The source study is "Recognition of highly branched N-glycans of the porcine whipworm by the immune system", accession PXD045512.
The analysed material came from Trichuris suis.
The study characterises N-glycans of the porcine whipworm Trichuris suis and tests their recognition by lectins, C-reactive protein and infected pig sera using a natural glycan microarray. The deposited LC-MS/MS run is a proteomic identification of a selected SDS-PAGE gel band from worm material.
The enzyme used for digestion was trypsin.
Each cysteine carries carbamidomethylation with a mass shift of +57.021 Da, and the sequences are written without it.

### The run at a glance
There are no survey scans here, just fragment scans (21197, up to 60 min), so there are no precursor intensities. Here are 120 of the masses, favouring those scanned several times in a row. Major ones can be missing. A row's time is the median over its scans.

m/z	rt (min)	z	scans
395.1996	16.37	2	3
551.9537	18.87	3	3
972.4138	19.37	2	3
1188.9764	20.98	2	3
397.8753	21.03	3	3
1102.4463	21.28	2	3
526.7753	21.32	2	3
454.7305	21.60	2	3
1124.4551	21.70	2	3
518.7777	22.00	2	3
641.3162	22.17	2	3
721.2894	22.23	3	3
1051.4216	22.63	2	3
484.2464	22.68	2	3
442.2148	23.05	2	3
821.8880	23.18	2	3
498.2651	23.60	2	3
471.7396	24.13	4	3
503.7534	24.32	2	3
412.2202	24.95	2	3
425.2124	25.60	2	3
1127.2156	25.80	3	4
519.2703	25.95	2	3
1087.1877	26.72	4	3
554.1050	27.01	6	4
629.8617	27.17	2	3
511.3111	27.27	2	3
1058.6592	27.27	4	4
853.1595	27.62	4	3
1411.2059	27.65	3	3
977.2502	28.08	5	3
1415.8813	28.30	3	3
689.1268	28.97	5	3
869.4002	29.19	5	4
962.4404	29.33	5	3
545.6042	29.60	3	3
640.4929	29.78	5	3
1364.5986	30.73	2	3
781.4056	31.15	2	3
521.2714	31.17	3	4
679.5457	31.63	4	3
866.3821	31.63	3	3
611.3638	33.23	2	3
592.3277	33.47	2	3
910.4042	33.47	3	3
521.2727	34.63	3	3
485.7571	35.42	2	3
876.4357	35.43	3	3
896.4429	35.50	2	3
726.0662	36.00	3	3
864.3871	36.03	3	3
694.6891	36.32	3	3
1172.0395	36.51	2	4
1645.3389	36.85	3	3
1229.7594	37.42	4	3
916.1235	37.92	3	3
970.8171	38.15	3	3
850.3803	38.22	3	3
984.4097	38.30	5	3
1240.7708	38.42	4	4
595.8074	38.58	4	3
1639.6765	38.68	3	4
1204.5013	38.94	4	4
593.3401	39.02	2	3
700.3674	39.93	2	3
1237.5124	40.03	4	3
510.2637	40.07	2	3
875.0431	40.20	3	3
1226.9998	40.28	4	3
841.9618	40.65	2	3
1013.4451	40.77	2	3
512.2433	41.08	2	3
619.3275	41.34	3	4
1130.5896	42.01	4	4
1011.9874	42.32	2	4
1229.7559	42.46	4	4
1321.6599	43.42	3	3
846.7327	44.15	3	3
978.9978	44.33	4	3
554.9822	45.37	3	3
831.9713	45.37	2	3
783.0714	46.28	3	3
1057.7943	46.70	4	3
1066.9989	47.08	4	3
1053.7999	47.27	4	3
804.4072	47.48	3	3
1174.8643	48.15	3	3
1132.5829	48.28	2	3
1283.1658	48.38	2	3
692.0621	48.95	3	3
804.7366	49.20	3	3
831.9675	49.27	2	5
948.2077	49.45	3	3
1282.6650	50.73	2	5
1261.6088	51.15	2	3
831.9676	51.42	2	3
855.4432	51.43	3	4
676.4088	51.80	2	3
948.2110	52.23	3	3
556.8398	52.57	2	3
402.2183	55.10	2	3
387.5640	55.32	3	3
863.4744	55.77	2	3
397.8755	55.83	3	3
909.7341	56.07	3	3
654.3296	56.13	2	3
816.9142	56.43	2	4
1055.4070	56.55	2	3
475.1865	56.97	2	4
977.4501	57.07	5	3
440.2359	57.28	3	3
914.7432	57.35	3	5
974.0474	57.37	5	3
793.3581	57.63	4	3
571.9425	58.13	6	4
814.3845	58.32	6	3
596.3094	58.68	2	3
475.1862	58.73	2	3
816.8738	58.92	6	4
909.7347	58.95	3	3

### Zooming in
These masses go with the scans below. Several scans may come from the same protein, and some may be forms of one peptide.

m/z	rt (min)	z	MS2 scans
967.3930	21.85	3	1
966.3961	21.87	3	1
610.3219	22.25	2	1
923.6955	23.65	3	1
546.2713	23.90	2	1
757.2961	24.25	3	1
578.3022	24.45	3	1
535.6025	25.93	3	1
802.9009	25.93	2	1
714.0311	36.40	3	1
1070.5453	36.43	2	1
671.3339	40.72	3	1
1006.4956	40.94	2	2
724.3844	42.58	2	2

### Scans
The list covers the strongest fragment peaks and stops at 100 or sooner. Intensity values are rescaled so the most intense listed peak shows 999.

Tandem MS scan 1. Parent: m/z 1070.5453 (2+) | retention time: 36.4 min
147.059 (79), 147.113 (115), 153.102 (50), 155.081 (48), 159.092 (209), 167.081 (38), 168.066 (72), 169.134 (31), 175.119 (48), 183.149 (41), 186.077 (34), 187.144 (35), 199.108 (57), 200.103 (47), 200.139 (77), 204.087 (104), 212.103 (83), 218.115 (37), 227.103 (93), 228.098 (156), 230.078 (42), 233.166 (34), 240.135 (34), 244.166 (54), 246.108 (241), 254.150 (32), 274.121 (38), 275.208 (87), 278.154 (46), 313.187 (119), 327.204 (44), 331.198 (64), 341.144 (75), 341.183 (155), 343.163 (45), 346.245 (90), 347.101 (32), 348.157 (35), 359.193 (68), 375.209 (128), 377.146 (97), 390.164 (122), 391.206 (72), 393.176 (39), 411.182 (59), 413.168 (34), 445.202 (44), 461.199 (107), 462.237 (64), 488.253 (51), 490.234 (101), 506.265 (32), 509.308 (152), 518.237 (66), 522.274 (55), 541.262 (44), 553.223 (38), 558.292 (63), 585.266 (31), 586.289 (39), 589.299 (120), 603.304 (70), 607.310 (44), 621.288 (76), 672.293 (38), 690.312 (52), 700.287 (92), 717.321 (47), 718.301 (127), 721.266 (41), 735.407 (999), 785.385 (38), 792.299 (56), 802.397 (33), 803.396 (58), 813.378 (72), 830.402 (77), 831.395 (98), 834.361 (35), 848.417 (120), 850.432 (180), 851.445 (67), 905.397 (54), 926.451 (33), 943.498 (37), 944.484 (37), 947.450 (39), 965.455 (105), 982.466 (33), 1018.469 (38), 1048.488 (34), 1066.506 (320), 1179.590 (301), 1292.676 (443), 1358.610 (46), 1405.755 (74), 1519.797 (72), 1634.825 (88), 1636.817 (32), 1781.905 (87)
Matched peaks:
y1 +K 147.113
y2 +K 275.208
y3 +A 346.245
y4 +Y 509.308
y6 +PE 735.407
y7 +D 850.432
y8 +D 965.455
y9 +T 1066.506
y10 +L 1179.590
y11 +L 1292.676
y12 +I 1405.755
y13 +N 1519.797
y14 +D 1634.825
y15 +F 1781.905
b3 +SGT 246.108
b4 +I 359.193
b5 +F 506.265
b6 +D 621.288
b8 +NI 848.417
y8-H2O 947.450
y9-H2O 1048.488
b3-H2O 228.098
b4-H2O 341.183
b5-H2O 488.253
b7-H2O 717.321
b7-NH3 718.301
b8-H2O 830.402
b8-NH3 831.395
b9-H2O 943.498
a3 218.115
a4 331.198
int PE-CO 199.108
int AK 200.139
int PE 227.103
int DN 230.078
int DNI 343.163
int FDN 377.146
int PEY 390.164
int PEYAK 589.299
Shortlist:
1. SGTIFDNILLTDDPEYAKK [near certain, 99%]
From: Calreticulin (M513_10576, A0A085LUB9)

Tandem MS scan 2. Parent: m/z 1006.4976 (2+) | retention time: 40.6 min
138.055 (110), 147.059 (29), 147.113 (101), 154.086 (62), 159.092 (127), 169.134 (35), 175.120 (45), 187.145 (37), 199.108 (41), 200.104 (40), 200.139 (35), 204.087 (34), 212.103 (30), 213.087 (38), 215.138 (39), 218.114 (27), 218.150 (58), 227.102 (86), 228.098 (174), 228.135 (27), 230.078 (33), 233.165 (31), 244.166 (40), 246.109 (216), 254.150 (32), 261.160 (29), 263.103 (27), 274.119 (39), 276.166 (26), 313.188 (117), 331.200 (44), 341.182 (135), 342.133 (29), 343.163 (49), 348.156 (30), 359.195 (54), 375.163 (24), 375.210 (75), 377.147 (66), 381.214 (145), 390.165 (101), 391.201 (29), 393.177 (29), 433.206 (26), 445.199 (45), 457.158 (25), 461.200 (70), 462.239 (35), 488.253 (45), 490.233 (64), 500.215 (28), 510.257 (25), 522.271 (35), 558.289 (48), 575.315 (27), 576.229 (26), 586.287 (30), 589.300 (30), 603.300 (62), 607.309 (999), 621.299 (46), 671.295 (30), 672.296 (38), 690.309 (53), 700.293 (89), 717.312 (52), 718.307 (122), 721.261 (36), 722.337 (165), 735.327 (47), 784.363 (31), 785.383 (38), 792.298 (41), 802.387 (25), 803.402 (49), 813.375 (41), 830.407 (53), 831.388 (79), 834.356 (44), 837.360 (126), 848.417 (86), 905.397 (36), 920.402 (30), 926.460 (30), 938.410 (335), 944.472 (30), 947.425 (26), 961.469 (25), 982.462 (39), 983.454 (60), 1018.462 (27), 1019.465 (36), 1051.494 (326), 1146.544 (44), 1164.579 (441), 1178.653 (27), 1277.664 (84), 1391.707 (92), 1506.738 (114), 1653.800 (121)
Against scan 1, this peptide measures about 128.10 Da lighter. Recurring here: scan 1's b3, b4, b8 and y1. Shifted by that mass: scan 1's y3 to 218.150 (y2 here), y4 to 381.214 (y3 here), y6 to 607.309 (y5 here), y7 to 722.337 (y6 here), y8 to 837.360 (y7 here).
Matched peaks:
y1 +K 147.113
y2 +A 218.150
y3 +Y 381.214
y4 +E 510.257
y5 +P 607.309
y6 +D 722.337
y7 +D 837.360
y8 +T 938.410
y9 +L 1051.494
y10 +L 1164.579
y11 +I 1277.664
y12 +N 1391.707
y13 +D 1506.738
y14 +F 1653.800
b3 +SGT 246.109
b4 +I 359.195
b7 +FDN 735.327
b8 +I 848.417
y2-H2O 200.139
y5-H2O 589.300
y8-H2O 920.402
b3-H2O 228.098
b4-H2O 341.182
b5-H2O 488.253
b7-NH3 718.307
b8-H2O 830.407
b8-NH3 831.388
b9-NH3 944.472
a3 218.114
a4 331.200
int TI-CO 187.145
int PE-CO 199.108
int DP 213.087
int TI 215.138
int PE 227.102
int NI 228.135
int DN 230.078
int IF-CO 233.165
int IF 261.160
int FD 263.103
int DPE 342.133
int DNI 343.163
int FDN 377.147
int PEY 390.165
int DDPE 457.158
int IFDN 490.233
Shortlist:
1. SGTIFDNILLTDDPEYAK [near certain, 99%]
From: Calreticulin (M513_10576, A0A085LUB9)

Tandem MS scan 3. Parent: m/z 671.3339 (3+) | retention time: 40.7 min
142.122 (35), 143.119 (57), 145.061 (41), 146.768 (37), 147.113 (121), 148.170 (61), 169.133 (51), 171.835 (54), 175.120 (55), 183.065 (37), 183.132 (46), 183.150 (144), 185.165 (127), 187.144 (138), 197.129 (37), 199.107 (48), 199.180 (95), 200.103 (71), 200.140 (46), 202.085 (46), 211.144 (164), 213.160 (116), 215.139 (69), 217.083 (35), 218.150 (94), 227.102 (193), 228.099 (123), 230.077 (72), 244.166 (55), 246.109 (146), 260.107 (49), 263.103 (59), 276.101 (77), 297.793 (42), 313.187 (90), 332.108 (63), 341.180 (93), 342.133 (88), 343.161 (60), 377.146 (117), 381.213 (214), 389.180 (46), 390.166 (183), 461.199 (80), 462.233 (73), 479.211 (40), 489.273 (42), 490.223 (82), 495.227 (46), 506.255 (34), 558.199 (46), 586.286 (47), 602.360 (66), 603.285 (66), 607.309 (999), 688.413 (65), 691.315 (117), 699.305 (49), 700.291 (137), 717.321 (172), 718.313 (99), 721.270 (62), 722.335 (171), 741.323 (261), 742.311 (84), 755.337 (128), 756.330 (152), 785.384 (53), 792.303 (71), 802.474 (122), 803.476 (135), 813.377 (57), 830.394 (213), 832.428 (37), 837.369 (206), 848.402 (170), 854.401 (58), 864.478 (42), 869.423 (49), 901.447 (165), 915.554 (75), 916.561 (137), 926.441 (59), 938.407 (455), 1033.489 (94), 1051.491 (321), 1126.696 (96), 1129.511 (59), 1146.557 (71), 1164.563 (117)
The same neutral mass as scan 2, at another charge and at about the same time. The peaks in common include scan 2's y2, y3, y5, y6, y7, y8, y9 and y10.
Matched peaks:
y1 +K 147.113
y2 +A 218.150
y3 +Y 381.213
y5 +PE 607.309
y6 +D 722.335
y7 +D 837.369
y8 +T 938.407
y9 +L 1051.491
y10 +L 1164.563
b2 +SG 145.061
b3 +T 246.109
b5 +IF 506.255
b8 +DNI 848.402
y2-H2O 200.140
y8-NH3(2+) 461.199
y9-H2O 1033.489
y10-H2O 1146.557
b3-H2O 228.099
b4-H2O 341.180
b6-H2O 603.285
b7-H2O 717.321
b7-NH3 718.313
b8-H2O 830.394
int TI-CO 187.144
int TI-H2O 197.129
int PE-CO 199.107
int TI 215.139
int TD 217.083
int PE 227.102
int DN 230.077
int FD 263.103
int TDD 332.108
int DNI 343.161
int FDN 377.146
int PEY 390.166
Shortlist:
1. SGTIFDNILLTDDPEYAK [near certain, 99%]
From: Calreticulin (M513_10576, A0A085LUB9)

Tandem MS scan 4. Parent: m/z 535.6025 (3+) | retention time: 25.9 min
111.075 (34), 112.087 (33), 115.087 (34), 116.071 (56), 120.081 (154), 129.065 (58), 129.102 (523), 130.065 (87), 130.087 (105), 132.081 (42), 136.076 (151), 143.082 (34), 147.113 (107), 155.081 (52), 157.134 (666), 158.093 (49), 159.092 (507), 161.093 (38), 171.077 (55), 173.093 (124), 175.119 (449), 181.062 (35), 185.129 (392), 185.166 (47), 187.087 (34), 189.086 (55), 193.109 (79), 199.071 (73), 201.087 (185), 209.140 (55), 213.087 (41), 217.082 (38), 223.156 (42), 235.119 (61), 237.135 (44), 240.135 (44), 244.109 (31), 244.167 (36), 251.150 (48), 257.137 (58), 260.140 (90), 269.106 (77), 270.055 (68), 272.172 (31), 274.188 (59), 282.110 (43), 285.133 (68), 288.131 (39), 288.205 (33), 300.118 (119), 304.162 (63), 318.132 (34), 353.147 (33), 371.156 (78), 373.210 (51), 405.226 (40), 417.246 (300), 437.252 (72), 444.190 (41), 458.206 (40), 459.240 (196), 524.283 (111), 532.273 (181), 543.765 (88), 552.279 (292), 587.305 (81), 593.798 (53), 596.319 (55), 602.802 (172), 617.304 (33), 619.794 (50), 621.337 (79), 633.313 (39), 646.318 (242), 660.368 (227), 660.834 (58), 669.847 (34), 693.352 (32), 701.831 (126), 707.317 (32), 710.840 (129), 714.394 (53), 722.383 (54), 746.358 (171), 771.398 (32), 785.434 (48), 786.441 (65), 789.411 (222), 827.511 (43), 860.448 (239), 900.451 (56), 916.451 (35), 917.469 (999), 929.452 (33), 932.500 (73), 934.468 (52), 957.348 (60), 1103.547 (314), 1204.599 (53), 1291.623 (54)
Matched peaks:
y1 +R 175.119
y2 +E 304.162
y3 +I 417.246
y4 +D 532.273
y5 +K 660.368
y6 +E 789.411
y7 +A 860.448
y8 +G 917.469
y8(2+) 459.240
y9 +W 1103.547
y9(2+) 552.279
y10 +T 1204.599
y10(2+) 602.802
y11 +S 1291.623
y11(2+) 646.318
y12(2+) +E 710.840
y13(2+) +A 746.358
b2 +LA 185.129
y1-NH3 158.093
y6-H2O 771.398
y8-NH3 900.451
y9-NH3(2+) 543.765
y10-H2O(2+) 593.798
y12-H2O(2+) 701.831
a2 157.134
int GA 129.065
int ST-CO 161.093
int ST-H2O 171.077
int AE-CO 173.093
int ST 189.086
int ES-H2O 199.071
int AE 201.087
int ES 217.082
int WG 244.109
int EST-H2O 300.118
int EST 318.132
int WGAE 444.190
imm(R-NH3) 112.087
imm(W) 159.092
Shortlist:
1. LAESTWGAEKDIER [near certain, 99%]
From: Calreticulin (M513_10576, A0A085LUB9)

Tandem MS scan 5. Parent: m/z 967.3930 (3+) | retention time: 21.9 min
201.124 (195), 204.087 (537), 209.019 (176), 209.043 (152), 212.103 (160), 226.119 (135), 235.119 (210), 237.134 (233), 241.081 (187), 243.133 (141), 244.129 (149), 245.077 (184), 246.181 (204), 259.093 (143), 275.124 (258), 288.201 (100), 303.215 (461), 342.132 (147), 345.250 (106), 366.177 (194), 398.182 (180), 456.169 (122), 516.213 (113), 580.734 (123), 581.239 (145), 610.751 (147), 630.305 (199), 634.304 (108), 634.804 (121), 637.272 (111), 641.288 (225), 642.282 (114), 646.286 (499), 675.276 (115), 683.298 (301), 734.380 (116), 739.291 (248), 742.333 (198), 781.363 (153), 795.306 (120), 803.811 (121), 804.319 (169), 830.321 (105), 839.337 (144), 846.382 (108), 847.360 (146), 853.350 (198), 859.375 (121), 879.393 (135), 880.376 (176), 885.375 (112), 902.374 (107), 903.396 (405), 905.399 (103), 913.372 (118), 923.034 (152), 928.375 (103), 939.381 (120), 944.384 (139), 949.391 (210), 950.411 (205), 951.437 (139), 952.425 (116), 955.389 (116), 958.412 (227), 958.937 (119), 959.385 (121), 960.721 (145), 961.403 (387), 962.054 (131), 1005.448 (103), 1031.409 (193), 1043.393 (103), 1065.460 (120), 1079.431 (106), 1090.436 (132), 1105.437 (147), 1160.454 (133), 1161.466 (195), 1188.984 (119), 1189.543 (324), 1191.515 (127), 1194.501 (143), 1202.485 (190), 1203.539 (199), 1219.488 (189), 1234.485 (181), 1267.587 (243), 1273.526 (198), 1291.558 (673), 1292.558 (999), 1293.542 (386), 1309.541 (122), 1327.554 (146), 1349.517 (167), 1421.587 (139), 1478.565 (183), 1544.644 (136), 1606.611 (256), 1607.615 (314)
Matched peaks:
y6 641.288
y7 +T 742.333
y8 +H 879.393
y10 +DA 1065.460
y11 +E 1194.501
y12 +P 1291.558
y12(2+) 646.286
y23(2+) 1327.554
b2 +KD 244.129
b5 +EEK 630.305
b6(2+) +T 366.177
b7 +D 846.382
b8 +D 961.403
b9 +E 1090.436
b10 +E 1219.488
b12(2+) +EE 739.291
b13 +E 1606.611
b13(2+) 803.811
y2-H2O 243.133
y12-H2O 1273.526
y12-H2O(2+) 637.272
b2-H2O 226.119
b8-NH3 944.384
b10-NH3 1202.485
b13-NH3(2+) 795.306
b20-NH3(2+) 1188.984
precursor-NH3(3+) 960.721
b13(2+) iso1 804.319
y12 iso1 1292.558
b13 iso1 1607.615
Shortlist:
1. KDEEKTDDEEEEEPEDAHTHAGDEL selected as M+3 [near certain, 99%]
From: Calreticulin (M513_10576, A0A085LUB9)

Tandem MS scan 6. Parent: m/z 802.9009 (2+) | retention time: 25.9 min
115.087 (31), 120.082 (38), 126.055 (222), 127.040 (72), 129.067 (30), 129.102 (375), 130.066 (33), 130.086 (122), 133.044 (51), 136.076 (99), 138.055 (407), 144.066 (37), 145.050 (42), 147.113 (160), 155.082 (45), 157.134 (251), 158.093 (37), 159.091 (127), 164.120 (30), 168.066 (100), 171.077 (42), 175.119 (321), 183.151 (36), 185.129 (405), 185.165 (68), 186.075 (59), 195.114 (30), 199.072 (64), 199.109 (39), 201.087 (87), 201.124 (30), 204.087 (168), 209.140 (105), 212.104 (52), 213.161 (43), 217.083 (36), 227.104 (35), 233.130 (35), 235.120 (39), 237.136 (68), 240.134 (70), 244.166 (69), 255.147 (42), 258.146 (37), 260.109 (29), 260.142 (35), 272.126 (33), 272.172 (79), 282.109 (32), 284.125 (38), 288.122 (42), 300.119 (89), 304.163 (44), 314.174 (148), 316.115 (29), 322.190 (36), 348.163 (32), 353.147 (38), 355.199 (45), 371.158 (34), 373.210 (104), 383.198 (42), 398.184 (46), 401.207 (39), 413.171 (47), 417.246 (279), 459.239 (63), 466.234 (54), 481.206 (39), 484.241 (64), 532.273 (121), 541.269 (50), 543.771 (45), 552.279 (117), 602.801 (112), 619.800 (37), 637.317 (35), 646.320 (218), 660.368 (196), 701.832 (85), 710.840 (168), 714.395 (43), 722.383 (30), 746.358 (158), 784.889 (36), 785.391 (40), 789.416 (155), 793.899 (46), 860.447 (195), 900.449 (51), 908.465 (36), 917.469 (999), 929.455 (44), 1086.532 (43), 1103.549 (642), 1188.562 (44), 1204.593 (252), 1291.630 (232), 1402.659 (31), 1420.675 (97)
Same neutral mass as scan 4, at another charge and at about the same time. The peaks in common include that scan's y9, y9(2+), y10, y10(2+), y11, y11(2+), y12(2+) and y13(2+).
Matched peaks:
y1 +R 175.119
y2 +E 304.163
y3 +I 417.246
y4 +D 532.273
y5 +K 660.368
y6 +E 789.416
y7 +A 860.447
y8 +G 917.469
y8(2+) 459.239
y9 +W 1103.549
y9(2+) 552.279
y10 +T 1204.593
y10(2+) 602.801
y11 +S 1291.630
y11(2+) 646.320
y12 +E 1420.675
y12(2+) 710.840
y13(2+) +A 746.358
b2 +LA 185.129
b3 +E 314.174
b4 +S 401.207
b11 1188.562
y1-NH3 158.093
y8-NH3 900.449
y9-NH3 1086.532
y11-H2O(2+) 637.317
y12-H2O 1402.659
y12-H2O(2+) 701.832
b5-H2O 484.241
a2 157.134
a4 373.210
precursor-H2O(2+) 793.899
int GA 129.067
int ES-H2O 199.072
int AE 201.087
int ES 217.083
int EK-H2O 240.134
int EK 258.146
int AES 288.122
imm(W) 159.091
Shortlist:
1. LAESTWGAEKDIER [near certain, 99%]
From: Calreticulin (M513_10576, A0A085LUB9)

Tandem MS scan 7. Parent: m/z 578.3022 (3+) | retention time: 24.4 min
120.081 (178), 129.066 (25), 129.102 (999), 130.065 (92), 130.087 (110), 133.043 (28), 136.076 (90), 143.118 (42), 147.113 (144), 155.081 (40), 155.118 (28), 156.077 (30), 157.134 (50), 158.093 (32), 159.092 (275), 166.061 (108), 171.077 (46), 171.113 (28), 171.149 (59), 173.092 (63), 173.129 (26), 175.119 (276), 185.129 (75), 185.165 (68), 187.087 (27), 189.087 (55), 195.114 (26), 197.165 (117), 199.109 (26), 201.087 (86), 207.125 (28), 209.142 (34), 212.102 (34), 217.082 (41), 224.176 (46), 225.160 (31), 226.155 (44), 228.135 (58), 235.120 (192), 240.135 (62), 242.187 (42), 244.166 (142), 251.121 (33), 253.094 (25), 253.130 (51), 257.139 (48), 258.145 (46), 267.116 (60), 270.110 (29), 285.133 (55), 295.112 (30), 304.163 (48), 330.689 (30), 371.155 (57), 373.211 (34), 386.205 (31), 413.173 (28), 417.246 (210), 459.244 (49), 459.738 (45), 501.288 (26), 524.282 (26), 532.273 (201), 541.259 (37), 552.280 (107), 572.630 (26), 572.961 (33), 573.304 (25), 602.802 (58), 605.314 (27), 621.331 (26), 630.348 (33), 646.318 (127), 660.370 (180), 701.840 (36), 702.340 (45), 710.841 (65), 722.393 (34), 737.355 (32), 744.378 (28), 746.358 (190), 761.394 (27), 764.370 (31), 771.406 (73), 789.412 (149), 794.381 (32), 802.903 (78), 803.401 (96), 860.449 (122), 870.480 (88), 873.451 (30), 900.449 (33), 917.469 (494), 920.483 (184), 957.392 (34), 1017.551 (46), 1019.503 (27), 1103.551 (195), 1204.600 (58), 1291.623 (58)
Against scan 6, this peptide measures about 128.10 Da heavier. Shared peaks include that scan's y9, y9(2+), y10, y10(2+), y11, y11(2+), y12(2+) and y13(2+).
Matched peaks:
y1 +R 175.119
y2 +E 304.163
y3 +I 417.246
y4 +D 532.273
y5 +K 660.370
y5(2+) 330.689
y6 +E 789.412
y7 +A 860.449
y8 +G 917.469
y8(2+) 459.244
y9 +W 1103.551
y9(2+) 552.280
y10 +T 1204.600
y10(2+) 602.802
y11 +S 1291.623
y11(2+) 646.318
y12(2+) +E 710.841
y13(2+) +A 746.358
y14(2+) +L 802.903
b2 +KL 242.187
b6 630.348
b8 +WG 873.451
y1-NH3 158.093
y6-H2O 771.406
y6-H2O(2+) 386.205
y8-NH3 900.449
y12-H2O(2+) 701.840
y13-H2O(2+) 737.355
y14-NH3(2+) 794.381
b2-H2O 224.176
b2-NH3 225.160
precursor-NH3(3+) 572.630
int GA 129.066
int LA-CO 157.134
int ST-H2O 171.077
int AE-CO 173.092
int LA 185.129
int ST 189.087
int AE 201.087
int ES 217.082
int EK-H2O 240.135
int EK 258.145
imm(W) 159.092
precursor-NH3(3+) iso1 572.961
y12-H2O(2+) iso1 702.340
y14(2+) iso1 803.401
Shortlist:
1. KLAESTWGAEKDIER [near certain, 99%]
From: Calreticulin (M513_10576, A0A085LUB9)

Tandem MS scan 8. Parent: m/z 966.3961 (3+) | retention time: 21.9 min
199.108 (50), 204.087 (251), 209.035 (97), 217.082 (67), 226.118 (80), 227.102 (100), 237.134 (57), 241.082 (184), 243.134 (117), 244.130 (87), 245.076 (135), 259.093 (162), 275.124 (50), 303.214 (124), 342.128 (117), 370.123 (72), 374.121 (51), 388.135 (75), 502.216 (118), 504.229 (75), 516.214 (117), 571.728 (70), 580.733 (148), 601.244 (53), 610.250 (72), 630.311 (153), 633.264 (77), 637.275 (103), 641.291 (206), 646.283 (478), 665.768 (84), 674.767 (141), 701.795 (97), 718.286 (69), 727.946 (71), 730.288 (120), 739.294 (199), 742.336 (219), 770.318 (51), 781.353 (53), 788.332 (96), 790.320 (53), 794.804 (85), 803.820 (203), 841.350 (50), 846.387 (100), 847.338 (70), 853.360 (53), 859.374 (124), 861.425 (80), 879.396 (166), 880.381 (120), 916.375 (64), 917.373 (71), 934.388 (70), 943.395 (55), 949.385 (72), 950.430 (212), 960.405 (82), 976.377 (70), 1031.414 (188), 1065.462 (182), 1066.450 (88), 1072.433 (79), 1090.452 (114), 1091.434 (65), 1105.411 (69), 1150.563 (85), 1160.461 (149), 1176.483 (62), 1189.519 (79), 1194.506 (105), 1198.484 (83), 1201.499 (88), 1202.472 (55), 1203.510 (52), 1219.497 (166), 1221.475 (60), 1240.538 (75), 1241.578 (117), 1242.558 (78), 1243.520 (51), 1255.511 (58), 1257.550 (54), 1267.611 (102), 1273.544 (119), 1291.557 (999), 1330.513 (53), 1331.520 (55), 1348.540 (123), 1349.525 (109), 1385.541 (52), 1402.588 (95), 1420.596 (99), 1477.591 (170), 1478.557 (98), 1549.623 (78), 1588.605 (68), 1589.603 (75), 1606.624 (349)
Matched peaks:
y5 504.229
y6 +H 641.291
y7 +T 742.336
y8 +H 879.396
y9 +A 950.430
y10 +D 1065.462
y11 +E 1194.506
y12 +P 1291.557
y12(2+) 646.283
y13 +E 1420.596
y14 +E 1549.623
y21(2+) 1198.484
b2 +KD 244.130
b4 +EE 502.216
b5 +K 630.311
b7 +TD 846.387
b9 +DE 1090.452
b10 +E 1219.497
b10(2+) 610.250
b11 +E 1348.540
b11(2+) 674.767
b12 +E 1477.591
b12(2+) 739.294
b13 +E 1606.624
b13(2+) 803.820
y2-H2O 243.134
y11-H2O 1176.483
y12-H2O 1273.544
y12-H2O(2+) 637.275
y13-H2O 1402.588
y13-H2O(2+) 701.795
b2-H2O 226.118
b2-NH3 227.102
b8-H2O 943.395
b9-H2O 1072.433
b10-H2O 1201.499
b10-NH3 1202.472
b10-H2O(2+) 601.244
b11-H2O 1330.513
b11-NH3 1331.520
b11-H2O(2+) 665.768
b12-H2O(2+) 730.288
b13-H2O 1588.605
b13-NH3 1589.603
b13-H2O(2+) 794.804
int TD 217.082
int EE-H2O 241.082
int DE 245.076
int EE 259.093
int PED 342.128
int EEE-H2O 370.123
int DEE 374.121
int EEE 388.135
Shortlist:
1. KDEEKTDDEEEEEPEDAHTHAGDEL [near certain, 99%]
From: Calreticulin (M513_10576, A0A085LUB9)

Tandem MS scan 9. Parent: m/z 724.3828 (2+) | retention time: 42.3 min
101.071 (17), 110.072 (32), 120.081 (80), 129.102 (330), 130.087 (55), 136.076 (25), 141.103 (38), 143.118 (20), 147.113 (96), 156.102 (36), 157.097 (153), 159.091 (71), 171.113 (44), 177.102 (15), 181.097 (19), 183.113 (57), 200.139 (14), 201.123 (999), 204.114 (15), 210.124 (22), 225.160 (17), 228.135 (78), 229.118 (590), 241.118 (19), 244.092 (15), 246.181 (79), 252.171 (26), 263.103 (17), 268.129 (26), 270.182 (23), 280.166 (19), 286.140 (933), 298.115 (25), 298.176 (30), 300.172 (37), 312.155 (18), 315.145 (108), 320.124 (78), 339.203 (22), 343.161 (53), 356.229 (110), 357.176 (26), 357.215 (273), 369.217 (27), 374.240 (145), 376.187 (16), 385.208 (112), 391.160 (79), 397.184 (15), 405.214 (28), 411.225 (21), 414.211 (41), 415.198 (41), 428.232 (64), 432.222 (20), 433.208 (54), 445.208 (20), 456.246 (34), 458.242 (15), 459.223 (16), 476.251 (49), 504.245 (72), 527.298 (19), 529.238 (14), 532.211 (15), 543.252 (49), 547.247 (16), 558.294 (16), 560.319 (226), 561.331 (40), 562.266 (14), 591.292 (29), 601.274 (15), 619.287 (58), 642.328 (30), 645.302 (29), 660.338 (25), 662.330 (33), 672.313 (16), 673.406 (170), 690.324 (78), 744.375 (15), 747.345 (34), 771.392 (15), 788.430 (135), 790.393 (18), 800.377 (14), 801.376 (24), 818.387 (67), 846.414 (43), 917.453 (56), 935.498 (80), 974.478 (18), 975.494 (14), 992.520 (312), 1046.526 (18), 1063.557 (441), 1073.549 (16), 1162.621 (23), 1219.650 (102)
Matched peaks:
y1 +K 147.113
y2 +V 246.181
y3 +Q 374.240
y4 +W 560.319
y5 +L 673.406
y6 +D 788.430
y7 +F 935.498
y8 +G 992.520
y9 +A 1063.557
y10 +V 1162.621
y11 +G 1219.650
b2 +DI 229.118
b3 +G 286.140
b4 +V 385.208
b5 +A 456.246
b7 +GF 660.338
y1-H2O 129.102
y1-NH3 130.087
y3-H2O 356.229
y3-NH3 357.215
y8-NH3 975.494
y9-NH3 1046.526
b3-H2O 268.129
b7-H2O 642.328
a2 201.123
int IG-CO 143.118
int GV 157.097
int IG 171.113
int QV-CO 200.139
int QV 228.135
int FD 263.103
int IGV 270.182
int LW 300.172
int WQ 315.145
int GFD 320.124
int FDL 376.187
int AGFD 391.160
int WQV 414.211
int DLW 415.198
int LWQ 428.232
int GFDL 433.208
int LWQV 527.298
int DLWQ 543.252
int FDLW 562.266
imm(Q) 101.071
imm(F) 120.081
imm(W) 159.091
Shortlist:
1. DIGVAGFDLWQVK [near certain, 99%]
From: Calreticulin (M513_10576, A0A085LUB9)

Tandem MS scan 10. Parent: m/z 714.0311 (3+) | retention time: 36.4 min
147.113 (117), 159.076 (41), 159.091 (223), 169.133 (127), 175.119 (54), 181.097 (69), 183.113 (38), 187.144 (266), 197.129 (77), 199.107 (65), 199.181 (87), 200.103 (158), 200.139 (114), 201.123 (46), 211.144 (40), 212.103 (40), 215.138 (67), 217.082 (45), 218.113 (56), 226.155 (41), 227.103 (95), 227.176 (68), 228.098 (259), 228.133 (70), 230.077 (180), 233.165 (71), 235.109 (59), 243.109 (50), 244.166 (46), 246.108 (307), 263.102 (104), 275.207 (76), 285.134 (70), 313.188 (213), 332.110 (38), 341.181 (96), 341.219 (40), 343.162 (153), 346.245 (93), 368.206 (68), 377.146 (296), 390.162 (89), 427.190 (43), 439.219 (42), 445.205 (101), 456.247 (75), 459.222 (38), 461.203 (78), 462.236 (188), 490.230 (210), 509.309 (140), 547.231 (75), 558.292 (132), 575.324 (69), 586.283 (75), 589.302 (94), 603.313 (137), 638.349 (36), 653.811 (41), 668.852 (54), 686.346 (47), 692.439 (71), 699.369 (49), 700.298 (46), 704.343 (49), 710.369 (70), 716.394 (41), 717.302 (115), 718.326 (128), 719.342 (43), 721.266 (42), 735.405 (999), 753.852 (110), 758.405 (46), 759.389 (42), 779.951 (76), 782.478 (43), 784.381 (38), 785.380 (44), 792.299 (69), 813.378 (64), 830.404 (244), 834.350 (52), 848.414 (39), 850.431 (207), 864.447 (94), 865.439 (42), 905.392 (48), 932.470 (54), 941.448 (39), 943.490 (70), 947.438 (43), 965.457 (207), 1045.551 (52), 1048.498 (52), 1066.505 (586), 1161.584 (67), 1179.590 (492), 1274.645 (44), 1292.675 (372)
The same neutral mass as scan 1, in a different charge state and at about the same time. Recurring here: that scan's y3, y4, y6, y7, y8, y9, y10 and y11.
Matched peaks:
y1 +K 147.113
y2 +K 275.207
y3 +A 346.245
y4 +Y 509.309
y5 +E 638.349
y6 +P 735.405
y6(2+) 368.206
y7 +D 850.431
y8 +D 965.457
y9 +T 1066.505
y10 +L 1179.590
y11 +L 1292.675
b3 +SGT 246.108
b8 848.414
y9-H2O 1048.498
y10-H2O 1161.584
b3-H2O 228.098
b4-H2O 341.181
b8-H2O 830.404
b9-H2O 943.490
a3 218.113
int GT 159.076
int TI-CO 187.144
int TI-H2O 197.129
int PE-CO 199.107
int IL-CO 199.181
int AK 200.139
int TI 215.138
int TD 217.082
int PE 227.103
int IL 227.176
int NI 228.133
int DN 230.077
int YA 235.109
int FD 263.102
int TDD 332.110
int NIL 341.219
int DNI 343.162
int FDN 377.146
int DNIL 456.247
int PEYA 461.203
int IFDN 490.230
int PEYAK 589.302
Shortlist:
1. SGTIFDNILLTDDPEYAKK [near certain, 99%]
From: Calreticulin (M513_10576, A0A085LUB9)

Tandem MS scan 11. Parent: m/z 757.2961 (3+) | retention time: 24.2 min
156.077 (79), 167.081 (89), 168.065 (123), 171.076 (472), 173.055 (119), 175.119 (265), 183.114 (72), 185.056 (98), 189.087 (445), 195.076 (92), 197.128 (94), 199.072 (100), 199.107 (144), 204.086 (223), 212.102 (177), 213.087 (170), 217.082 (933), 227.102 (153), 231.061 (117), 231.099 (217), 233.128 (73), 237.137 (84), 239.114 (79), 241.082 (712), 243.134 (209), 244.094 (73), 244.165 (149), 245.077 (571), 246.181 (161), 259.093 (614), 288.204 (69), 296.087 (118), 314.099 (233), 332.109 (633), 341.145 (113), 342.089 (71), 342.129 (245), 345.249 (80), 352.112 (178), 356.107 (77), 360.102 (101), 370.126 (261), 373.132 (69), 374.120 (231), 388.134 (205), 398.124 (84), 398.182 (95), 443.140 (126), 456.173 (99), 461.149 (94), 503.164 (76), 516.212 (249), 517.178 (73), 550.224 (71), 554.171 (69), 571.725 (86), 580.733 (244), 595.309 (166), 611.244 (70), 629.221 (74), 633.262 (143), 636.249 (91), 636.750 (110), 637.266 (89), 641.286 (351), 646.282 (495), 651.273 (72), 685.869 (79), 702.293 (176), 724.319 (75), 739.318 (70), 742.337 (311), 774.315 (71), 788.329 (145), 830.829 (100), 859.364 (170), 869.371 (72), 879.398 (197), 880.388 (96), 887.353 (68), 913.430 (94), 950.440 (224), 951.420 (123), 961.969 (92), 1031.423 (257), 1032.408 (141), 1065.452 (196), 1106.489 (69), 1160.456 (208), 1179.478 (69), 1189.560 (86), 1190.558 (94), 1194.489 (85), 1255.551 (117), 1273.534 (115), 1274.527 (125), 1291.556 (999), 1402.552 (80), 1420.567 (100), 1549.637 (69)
Matched peaks:
y6 641.286
y7 +T 742.337
y8 +H 879.398
y9 +A 950.440
y10 +D 1065.452
y11 +E 1194.489
y12 +P 1291.556
y12(2+) 646.282
y14 +EE 1549.637
b2 +TD 217.082
b3 +D 332.109
b4 +E 461.149
y2-H2O 243.134
y7-H2O 724.319
y12-H2O 1273.534
y12-H2O(2+) 637.266
y15-H2O(2+) 830.829
b2-H2O 199.072
b3-H2O 314.099
b4-H2O 443.140
a2 189.087
int AGD 244.094
int PED 342.129
int DEE-H2O 356.107
int DDE 360.102
int EEE-H2O 370.126
int DEE 374.120
int EEE 388.134
int DEEE 503.164
int EEEE 517.178
int PEDAH 550.224
int PEDAHT 651.273
y12-H2O iso1 1274.527
Shortlist:
1. TDDEEEEEPEDAHTHAGDEL selected as M+2 [near certain, 99%]
From: Calreticulin (M513_10576, A0A085LUB9)

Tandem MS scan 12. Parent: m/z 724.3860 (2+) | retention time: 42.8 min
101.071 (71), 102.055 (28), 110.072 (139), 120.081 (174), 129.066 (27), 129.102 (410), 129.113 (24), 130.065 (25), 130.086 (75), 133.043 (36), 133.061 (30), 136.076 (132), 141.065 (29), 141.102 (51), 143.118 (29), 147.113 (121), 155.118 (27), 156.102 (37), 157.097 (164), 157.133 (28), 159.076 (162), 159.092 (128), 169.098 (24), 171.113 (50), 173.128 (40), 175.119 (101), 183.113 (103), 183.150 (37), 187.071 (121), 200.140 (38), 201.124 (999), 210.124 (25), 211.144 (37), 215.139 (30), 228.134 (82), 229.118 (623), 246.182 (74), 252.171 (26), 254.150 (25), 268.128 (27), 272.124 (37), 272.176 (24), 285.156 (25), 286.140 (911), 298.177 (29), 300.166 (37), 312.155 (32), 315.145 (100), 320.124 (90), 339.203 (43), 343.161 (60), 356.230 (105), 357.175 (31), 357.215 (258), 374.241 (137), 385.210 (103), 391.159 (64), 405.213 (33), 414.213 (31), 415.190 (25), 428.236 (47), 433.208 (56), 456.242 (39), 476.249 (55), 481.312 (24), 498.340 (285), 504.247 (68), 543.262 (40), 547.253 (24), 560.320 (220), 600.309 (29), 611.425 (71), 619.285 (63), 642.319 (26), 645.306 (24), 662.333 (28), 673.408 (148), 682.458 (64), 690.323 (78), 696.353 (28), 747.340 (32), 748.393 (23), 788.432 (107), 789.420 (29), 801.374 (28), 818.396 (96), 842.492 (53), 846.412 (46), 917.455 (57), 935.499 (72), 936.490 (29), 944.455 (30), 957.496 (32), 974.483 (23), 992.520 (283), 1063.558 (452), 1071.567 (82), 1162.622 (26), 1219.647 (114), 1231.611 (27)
The same precursor as scan 9. The peaks in common include scan 9's y4, y5, y6, y7, y8, y9, y10 and y11.
Matched peaks:
y1 +K 147.113
y2 +V 246.182
y3 +Q 374.241
y4 +W 560.320
y5 +L 673.408
y6 +D 788.432
y7 +F 935.499
y8 +G 992.520
y9 +A 1063.558
y10 +V 1162.622
y11 +G 1219.647
b2 +DI 229.118
b3 +G 286.140
b4 +V 385.210
b5 +A 456.242
y1-H2O 129.102
y1-NH3 130.086
y3-H2O 356.230
y3-NH3 357.215
b3-H2O 268.128
b7-H2O 642.319
a2 201.124
int AG 129.066
int IG-CO 143.118
int GV 157.097
int IG 171.113
int QV-CO 200.140
int QV 228.134
int GVAG 285.156
int WQ 315.145
int GFD 320.124
int AGFD 391.159
int WQV 414.213
int GFDL 433.208
imm(Q) 101.071
imm(F) 120.081
imm(W) 159.092
Shortlist:
1. DIGVAGFDLWQVK [near certain, 99%]
From: Calreticulin (M513_10576, A0A085LUB9)

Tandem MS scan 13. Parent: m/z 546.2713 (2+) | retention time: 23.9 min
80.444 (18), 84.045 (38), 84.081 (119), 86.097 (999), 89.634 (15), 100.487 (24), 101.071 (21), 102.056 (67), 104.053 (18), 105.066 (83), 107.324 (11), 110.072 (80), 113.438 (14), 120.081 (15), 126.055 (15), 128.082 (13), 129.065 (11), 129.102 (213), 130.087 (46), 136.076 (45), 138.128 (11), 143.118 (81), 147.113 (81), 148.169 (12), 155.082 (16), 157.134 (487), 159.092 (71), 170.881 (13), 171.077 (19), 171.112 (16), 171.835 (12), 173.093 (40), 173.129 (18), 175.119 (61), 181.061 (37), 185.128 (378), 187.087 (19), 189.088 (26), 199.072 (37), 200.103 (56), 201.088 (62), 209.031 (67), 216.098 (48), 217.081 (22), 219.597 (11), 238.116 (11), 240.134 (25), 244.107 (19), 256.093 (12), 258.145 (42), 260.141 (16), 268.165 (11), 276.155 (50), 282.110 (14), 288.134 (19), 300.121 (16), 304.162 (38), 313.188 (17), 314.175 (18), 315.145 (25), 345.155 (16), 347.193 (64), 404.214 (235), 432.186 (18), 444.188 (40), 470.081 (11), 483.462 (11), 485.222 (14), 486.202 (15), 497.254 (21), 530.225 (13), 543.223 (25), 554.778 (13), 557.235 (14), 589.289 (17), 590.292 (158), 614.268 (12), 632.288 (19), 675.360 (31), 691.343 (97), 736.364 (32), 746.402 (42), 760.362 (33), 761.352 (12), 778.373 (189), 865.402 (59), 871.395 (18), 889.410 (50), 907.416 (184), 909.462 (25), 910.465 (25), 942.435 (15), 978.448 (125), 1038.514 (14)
Relative to scan 4, this peptide measures about 513.26 Da lighter. The peaks in common include that scan's b2. Moved by the same mass: that scan's y5 to 147.113 (y1 here), y6 to 276.155 (y2 here), y7 to 347.193 (y3 here), y8 to 404.214 (y4 here), y9 to 590.292 (y5 here).
Matched peaks:
y1 +K 147.113
y2 +E 276.155
y3 +A 347.193
y4 +G 404.214
y5 +W 590.292
y6 +T 691.343
y7 +S 778.373
y8 +E 907.416
y9 +A 978.448
b2 +LA 185.128
b3 +E 314.175
y1-H2O 129.102
y1-NH3 130.087
y2-H2O 258.145
y7-H2O 760.362
y7-NH3 761.352
y8-H2O 889.410
a2 157.134
int GA-CO 101.071
int GA 129.065
int ST-H2O 171.077
int AE-CO 173.093
int ST 189.088
int ES-H2O 199.072
int AE 201.088
int ES 217.081
int WG 244.107
int TW-CO 260.141
int TW 288.134
int WGA 315.145
int TWG 345.155
int STWG 432.186
int WGAE 444.188
imm(E-H2O) 84.045
imm(K-NH3) 84.081
imm(L/I) 86.097
imm(E) 102.056
imm(W) 159.092
Shortlist:
1. LAESTWGAEK [near certain, 99%]
From: Calreticulin (M513_10576, A0A085LUB9)

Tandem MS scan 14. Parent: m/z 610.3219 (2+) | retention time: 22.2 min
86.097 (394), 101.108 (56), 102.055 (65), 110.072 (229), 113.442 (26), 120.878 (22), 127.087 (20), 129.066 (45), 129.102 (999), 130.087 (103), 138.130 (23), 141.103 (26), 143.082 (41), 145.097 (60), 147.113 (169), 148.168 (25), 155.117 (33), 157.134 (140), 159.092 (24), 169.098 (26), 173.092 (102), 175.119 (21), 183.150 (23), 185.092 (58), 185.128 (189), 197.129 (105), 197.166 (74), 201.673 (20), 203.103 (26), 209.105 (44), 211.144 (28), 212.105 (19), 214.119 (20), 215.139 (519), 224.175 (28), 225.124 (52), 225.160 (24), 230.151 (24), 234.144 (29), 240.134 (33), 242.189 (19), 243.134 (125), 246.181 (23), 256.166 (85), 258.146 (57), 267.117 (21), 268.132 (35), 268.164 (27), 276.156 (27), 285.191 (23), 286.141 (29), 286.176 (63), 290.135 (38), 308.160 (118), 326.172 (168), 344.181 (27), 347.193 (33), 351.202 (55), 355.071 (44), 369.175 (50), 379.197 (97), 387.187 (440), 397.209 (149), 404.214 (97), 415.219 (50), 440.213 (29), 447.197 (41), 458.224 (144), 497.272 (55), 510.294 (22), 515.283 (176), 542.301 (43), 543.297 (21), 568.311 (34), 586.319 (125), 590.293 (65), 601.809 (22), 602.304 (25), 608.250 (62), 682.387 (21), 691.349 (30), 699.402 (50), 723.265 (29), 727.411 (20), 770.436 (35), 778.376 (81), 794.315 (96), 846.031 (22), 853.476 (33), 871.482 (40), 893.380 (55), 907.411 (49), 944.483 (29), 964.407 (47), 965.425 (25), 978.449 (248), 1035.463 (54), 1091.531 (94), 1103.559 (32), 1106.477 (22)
Against scan 13, the neutral mass is about 128.10 Da heavier. Recurring here: that scan's y2, y3, y4, y5, y6, y7, y8 and y9.
Matched peaks:
y1 +K 147.113
y2 +E 276.156
y3 +A 347.193
y4 +G 404.214
y5 +W 590.293
y6 +T 691.349
y7 +S 778.376
y8 +E 907.411
y9 +A 978.449
y10 +L 1091.531
b2 +KL 242.189
b9 944.483
y1-H2O 129.102
y1-NH3 130.087
y2-H2O 258.146
y4-NH3 387.187
b2-H2O 224.175
b2-NH3 225.160
a1 101.108
precursor-NH3(2+) 601.809
imm(L/I) 86.097
imm(E) 102.055
imm(W) 159.092
Shortlist:
1. KLAESTWGAEK [near certain, 99%]
From: Calreticulin (M513_10576, A0A085LUB9)

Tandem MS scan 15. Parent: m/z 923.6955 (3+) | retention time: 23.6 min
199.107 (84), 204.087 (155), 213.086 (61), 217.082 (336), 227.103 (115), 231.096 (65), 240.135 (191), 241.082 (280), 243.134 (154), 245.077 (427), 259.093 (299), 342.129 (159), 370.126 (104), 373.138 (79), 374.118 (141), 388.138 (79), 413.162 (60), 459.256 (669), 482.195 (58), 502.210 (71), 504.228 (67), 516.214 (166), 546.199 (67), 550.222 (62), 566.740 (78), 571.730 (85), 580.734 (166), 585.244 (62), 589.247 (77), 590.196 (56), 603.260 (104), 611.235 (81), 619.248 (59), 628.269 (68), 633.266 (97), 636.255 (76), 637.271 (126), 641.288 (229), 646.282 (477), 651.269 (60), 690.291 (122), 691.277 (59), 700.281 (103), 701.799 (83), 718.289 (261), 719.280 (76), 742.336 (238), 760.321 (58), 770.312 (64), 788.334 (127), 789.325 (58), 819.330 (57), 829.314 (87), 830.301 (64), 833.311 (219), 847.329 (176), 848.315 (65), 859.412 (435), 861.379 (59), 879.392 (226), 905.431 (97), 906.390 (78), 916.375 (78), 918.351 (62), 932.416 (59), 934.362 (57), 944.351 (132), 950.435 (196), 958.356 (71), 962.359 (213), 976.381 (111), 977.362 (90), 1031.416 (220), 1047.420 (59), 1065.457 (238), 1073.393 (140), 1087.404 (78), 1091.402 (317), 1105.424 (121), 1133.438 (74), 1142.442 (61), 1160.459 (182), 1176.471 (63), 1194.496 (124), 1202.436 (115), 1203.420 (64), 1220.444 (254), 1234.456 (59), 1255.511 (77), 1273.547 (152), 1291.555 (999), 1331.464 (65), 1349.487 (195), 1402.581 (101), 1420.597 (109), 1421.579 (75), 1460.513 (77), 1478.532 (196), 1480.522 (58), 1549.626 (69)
Compared with scan 8, this peptide measures about 128.10 Da lighter. The peaks in common include scan 8's y8, y9, y10, y11, y12, y12(2+), y13 and y14. Moved by the same mass: scan 8's b4 to 374.118 (b3 here), b5 to 502.210 (b4 here), b7 to 718.289 (b6 here), b9 to 962.359 (b8 here), b10 to 1091.402 (b9 here).
Matched peaks:
y5 504.228
y6 +H 641.288
y7 +T 742.336
y8 +H 879.392
y9 +A 950.435
y10 +D 1065.457
y11 +E 1194.496
y12 +P 1291.555
y12(2+) 646.282
y13 +E 1420.597
y14 +E 1549.626
b2 +DE 245.077
b3 +E 374.118
b4 +K 502.210
b5 +T 603.260
b6 +D 718.289
b7 +D 833.311
b8 +E 962.359
b9 +E 1091.402
b9(2+) 546.199
b10 +E 1220.444
b11 +E 1349.487
b12 +E 1478.532
b19(2+) 1133.438
y2-H2O 243.134
y8-H2O 861.379
y9-H2O 932.416
y12-H2O 1273.547
y12-H2O(2+) 637.271
y13-H2O 1402.581
y13-H2O(2+) 701.799
b5-H2O 585.244
b6-H2O 700.281
b8-H2O 944.351
b9-H2O 1073.393
b10-H2O 1202.436
b10-NH3 1203.420
b11-H2O 1331.464
b12-H2O 1460.513
a2 217.082
a6 690.291
a8 934.362
int EP-CO 199.107
int EP 227.103
int EE-CO 231.096
int EE-H2O 241.082
int EE 259.093
int PED 342.129
int EEE-H2O 370.126
int AGDE 373.138
int EEE 388.138
int PEDAH 550.222
int PEDAHT 651.269
Shortlist:
1. DEEKTDDEEEEEPEDAHTHAGDEL [near certain, 99%]
From: Calreticulin (M513_10576, A0A085LUB9)

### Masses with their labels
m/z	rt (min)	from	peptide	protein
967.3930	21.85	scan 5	KDEEKTDDEEEEEPEDAHTHAGDEL selected as M+3	Calreticulin (A0A085LUB9)
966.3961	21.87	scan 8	KDEEKTDDEEEEEPEDAHTHAGDEL	Calreticulin (A0A085LUB9)
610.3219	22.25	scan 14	KLAESTWGAEK	Calreticulin (A0A085LUB9)
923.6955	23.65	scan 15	DEEKTDDEEEEEPEDAHTHAGDEL	Calreticulin (A0A085LUB9)
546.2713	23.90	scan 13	LAESTWGAEK	Calreticulin (A0A085LUB9)
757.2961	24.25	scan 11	TDDEEEEEPEDAHTHAGDEL selected as M+2	Calreticulin (A0A085LUB9)
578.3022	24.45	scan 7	KLAESTWGAEKDIER	Calreticulin (A0A085LUB9)
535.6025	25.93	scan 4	LAESTWGAEKDIER	Calreticulin (A0A085LUB9)
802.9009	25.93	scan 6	LAESTWGAEKDIER	Calreticulin (A0A085LUB9)
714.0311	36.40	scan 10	SGTIFDNILLTDDPEYAKK	Calreticulin (A0A085LUB9)
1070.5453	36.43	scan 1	SGTIFDNILLTDDPEYAKK	Calreticulin (A0A085LUB9)
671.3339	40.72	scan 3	SGTIFDNILLTDDPEYAK	Calreticulin (A0A085LUB9)
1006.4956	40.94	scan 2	SGTIFDNILLTDDPEYAK	Calreticulin (A0A085LUB9)
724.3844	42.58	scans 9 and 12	DIGVAGFDLWQVK	Calreticulin (A0A085LUB9)

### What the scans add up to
- Scans 1, 2, 3, 4, 5, 6, 7, 8, 9, 10, 11, 12, 13, 14 and 15: 10 peptides of Calreticulin (M513_10576, A0A085LUB9). These scans cover residues 309-354 and 380-404 of its 404 residues.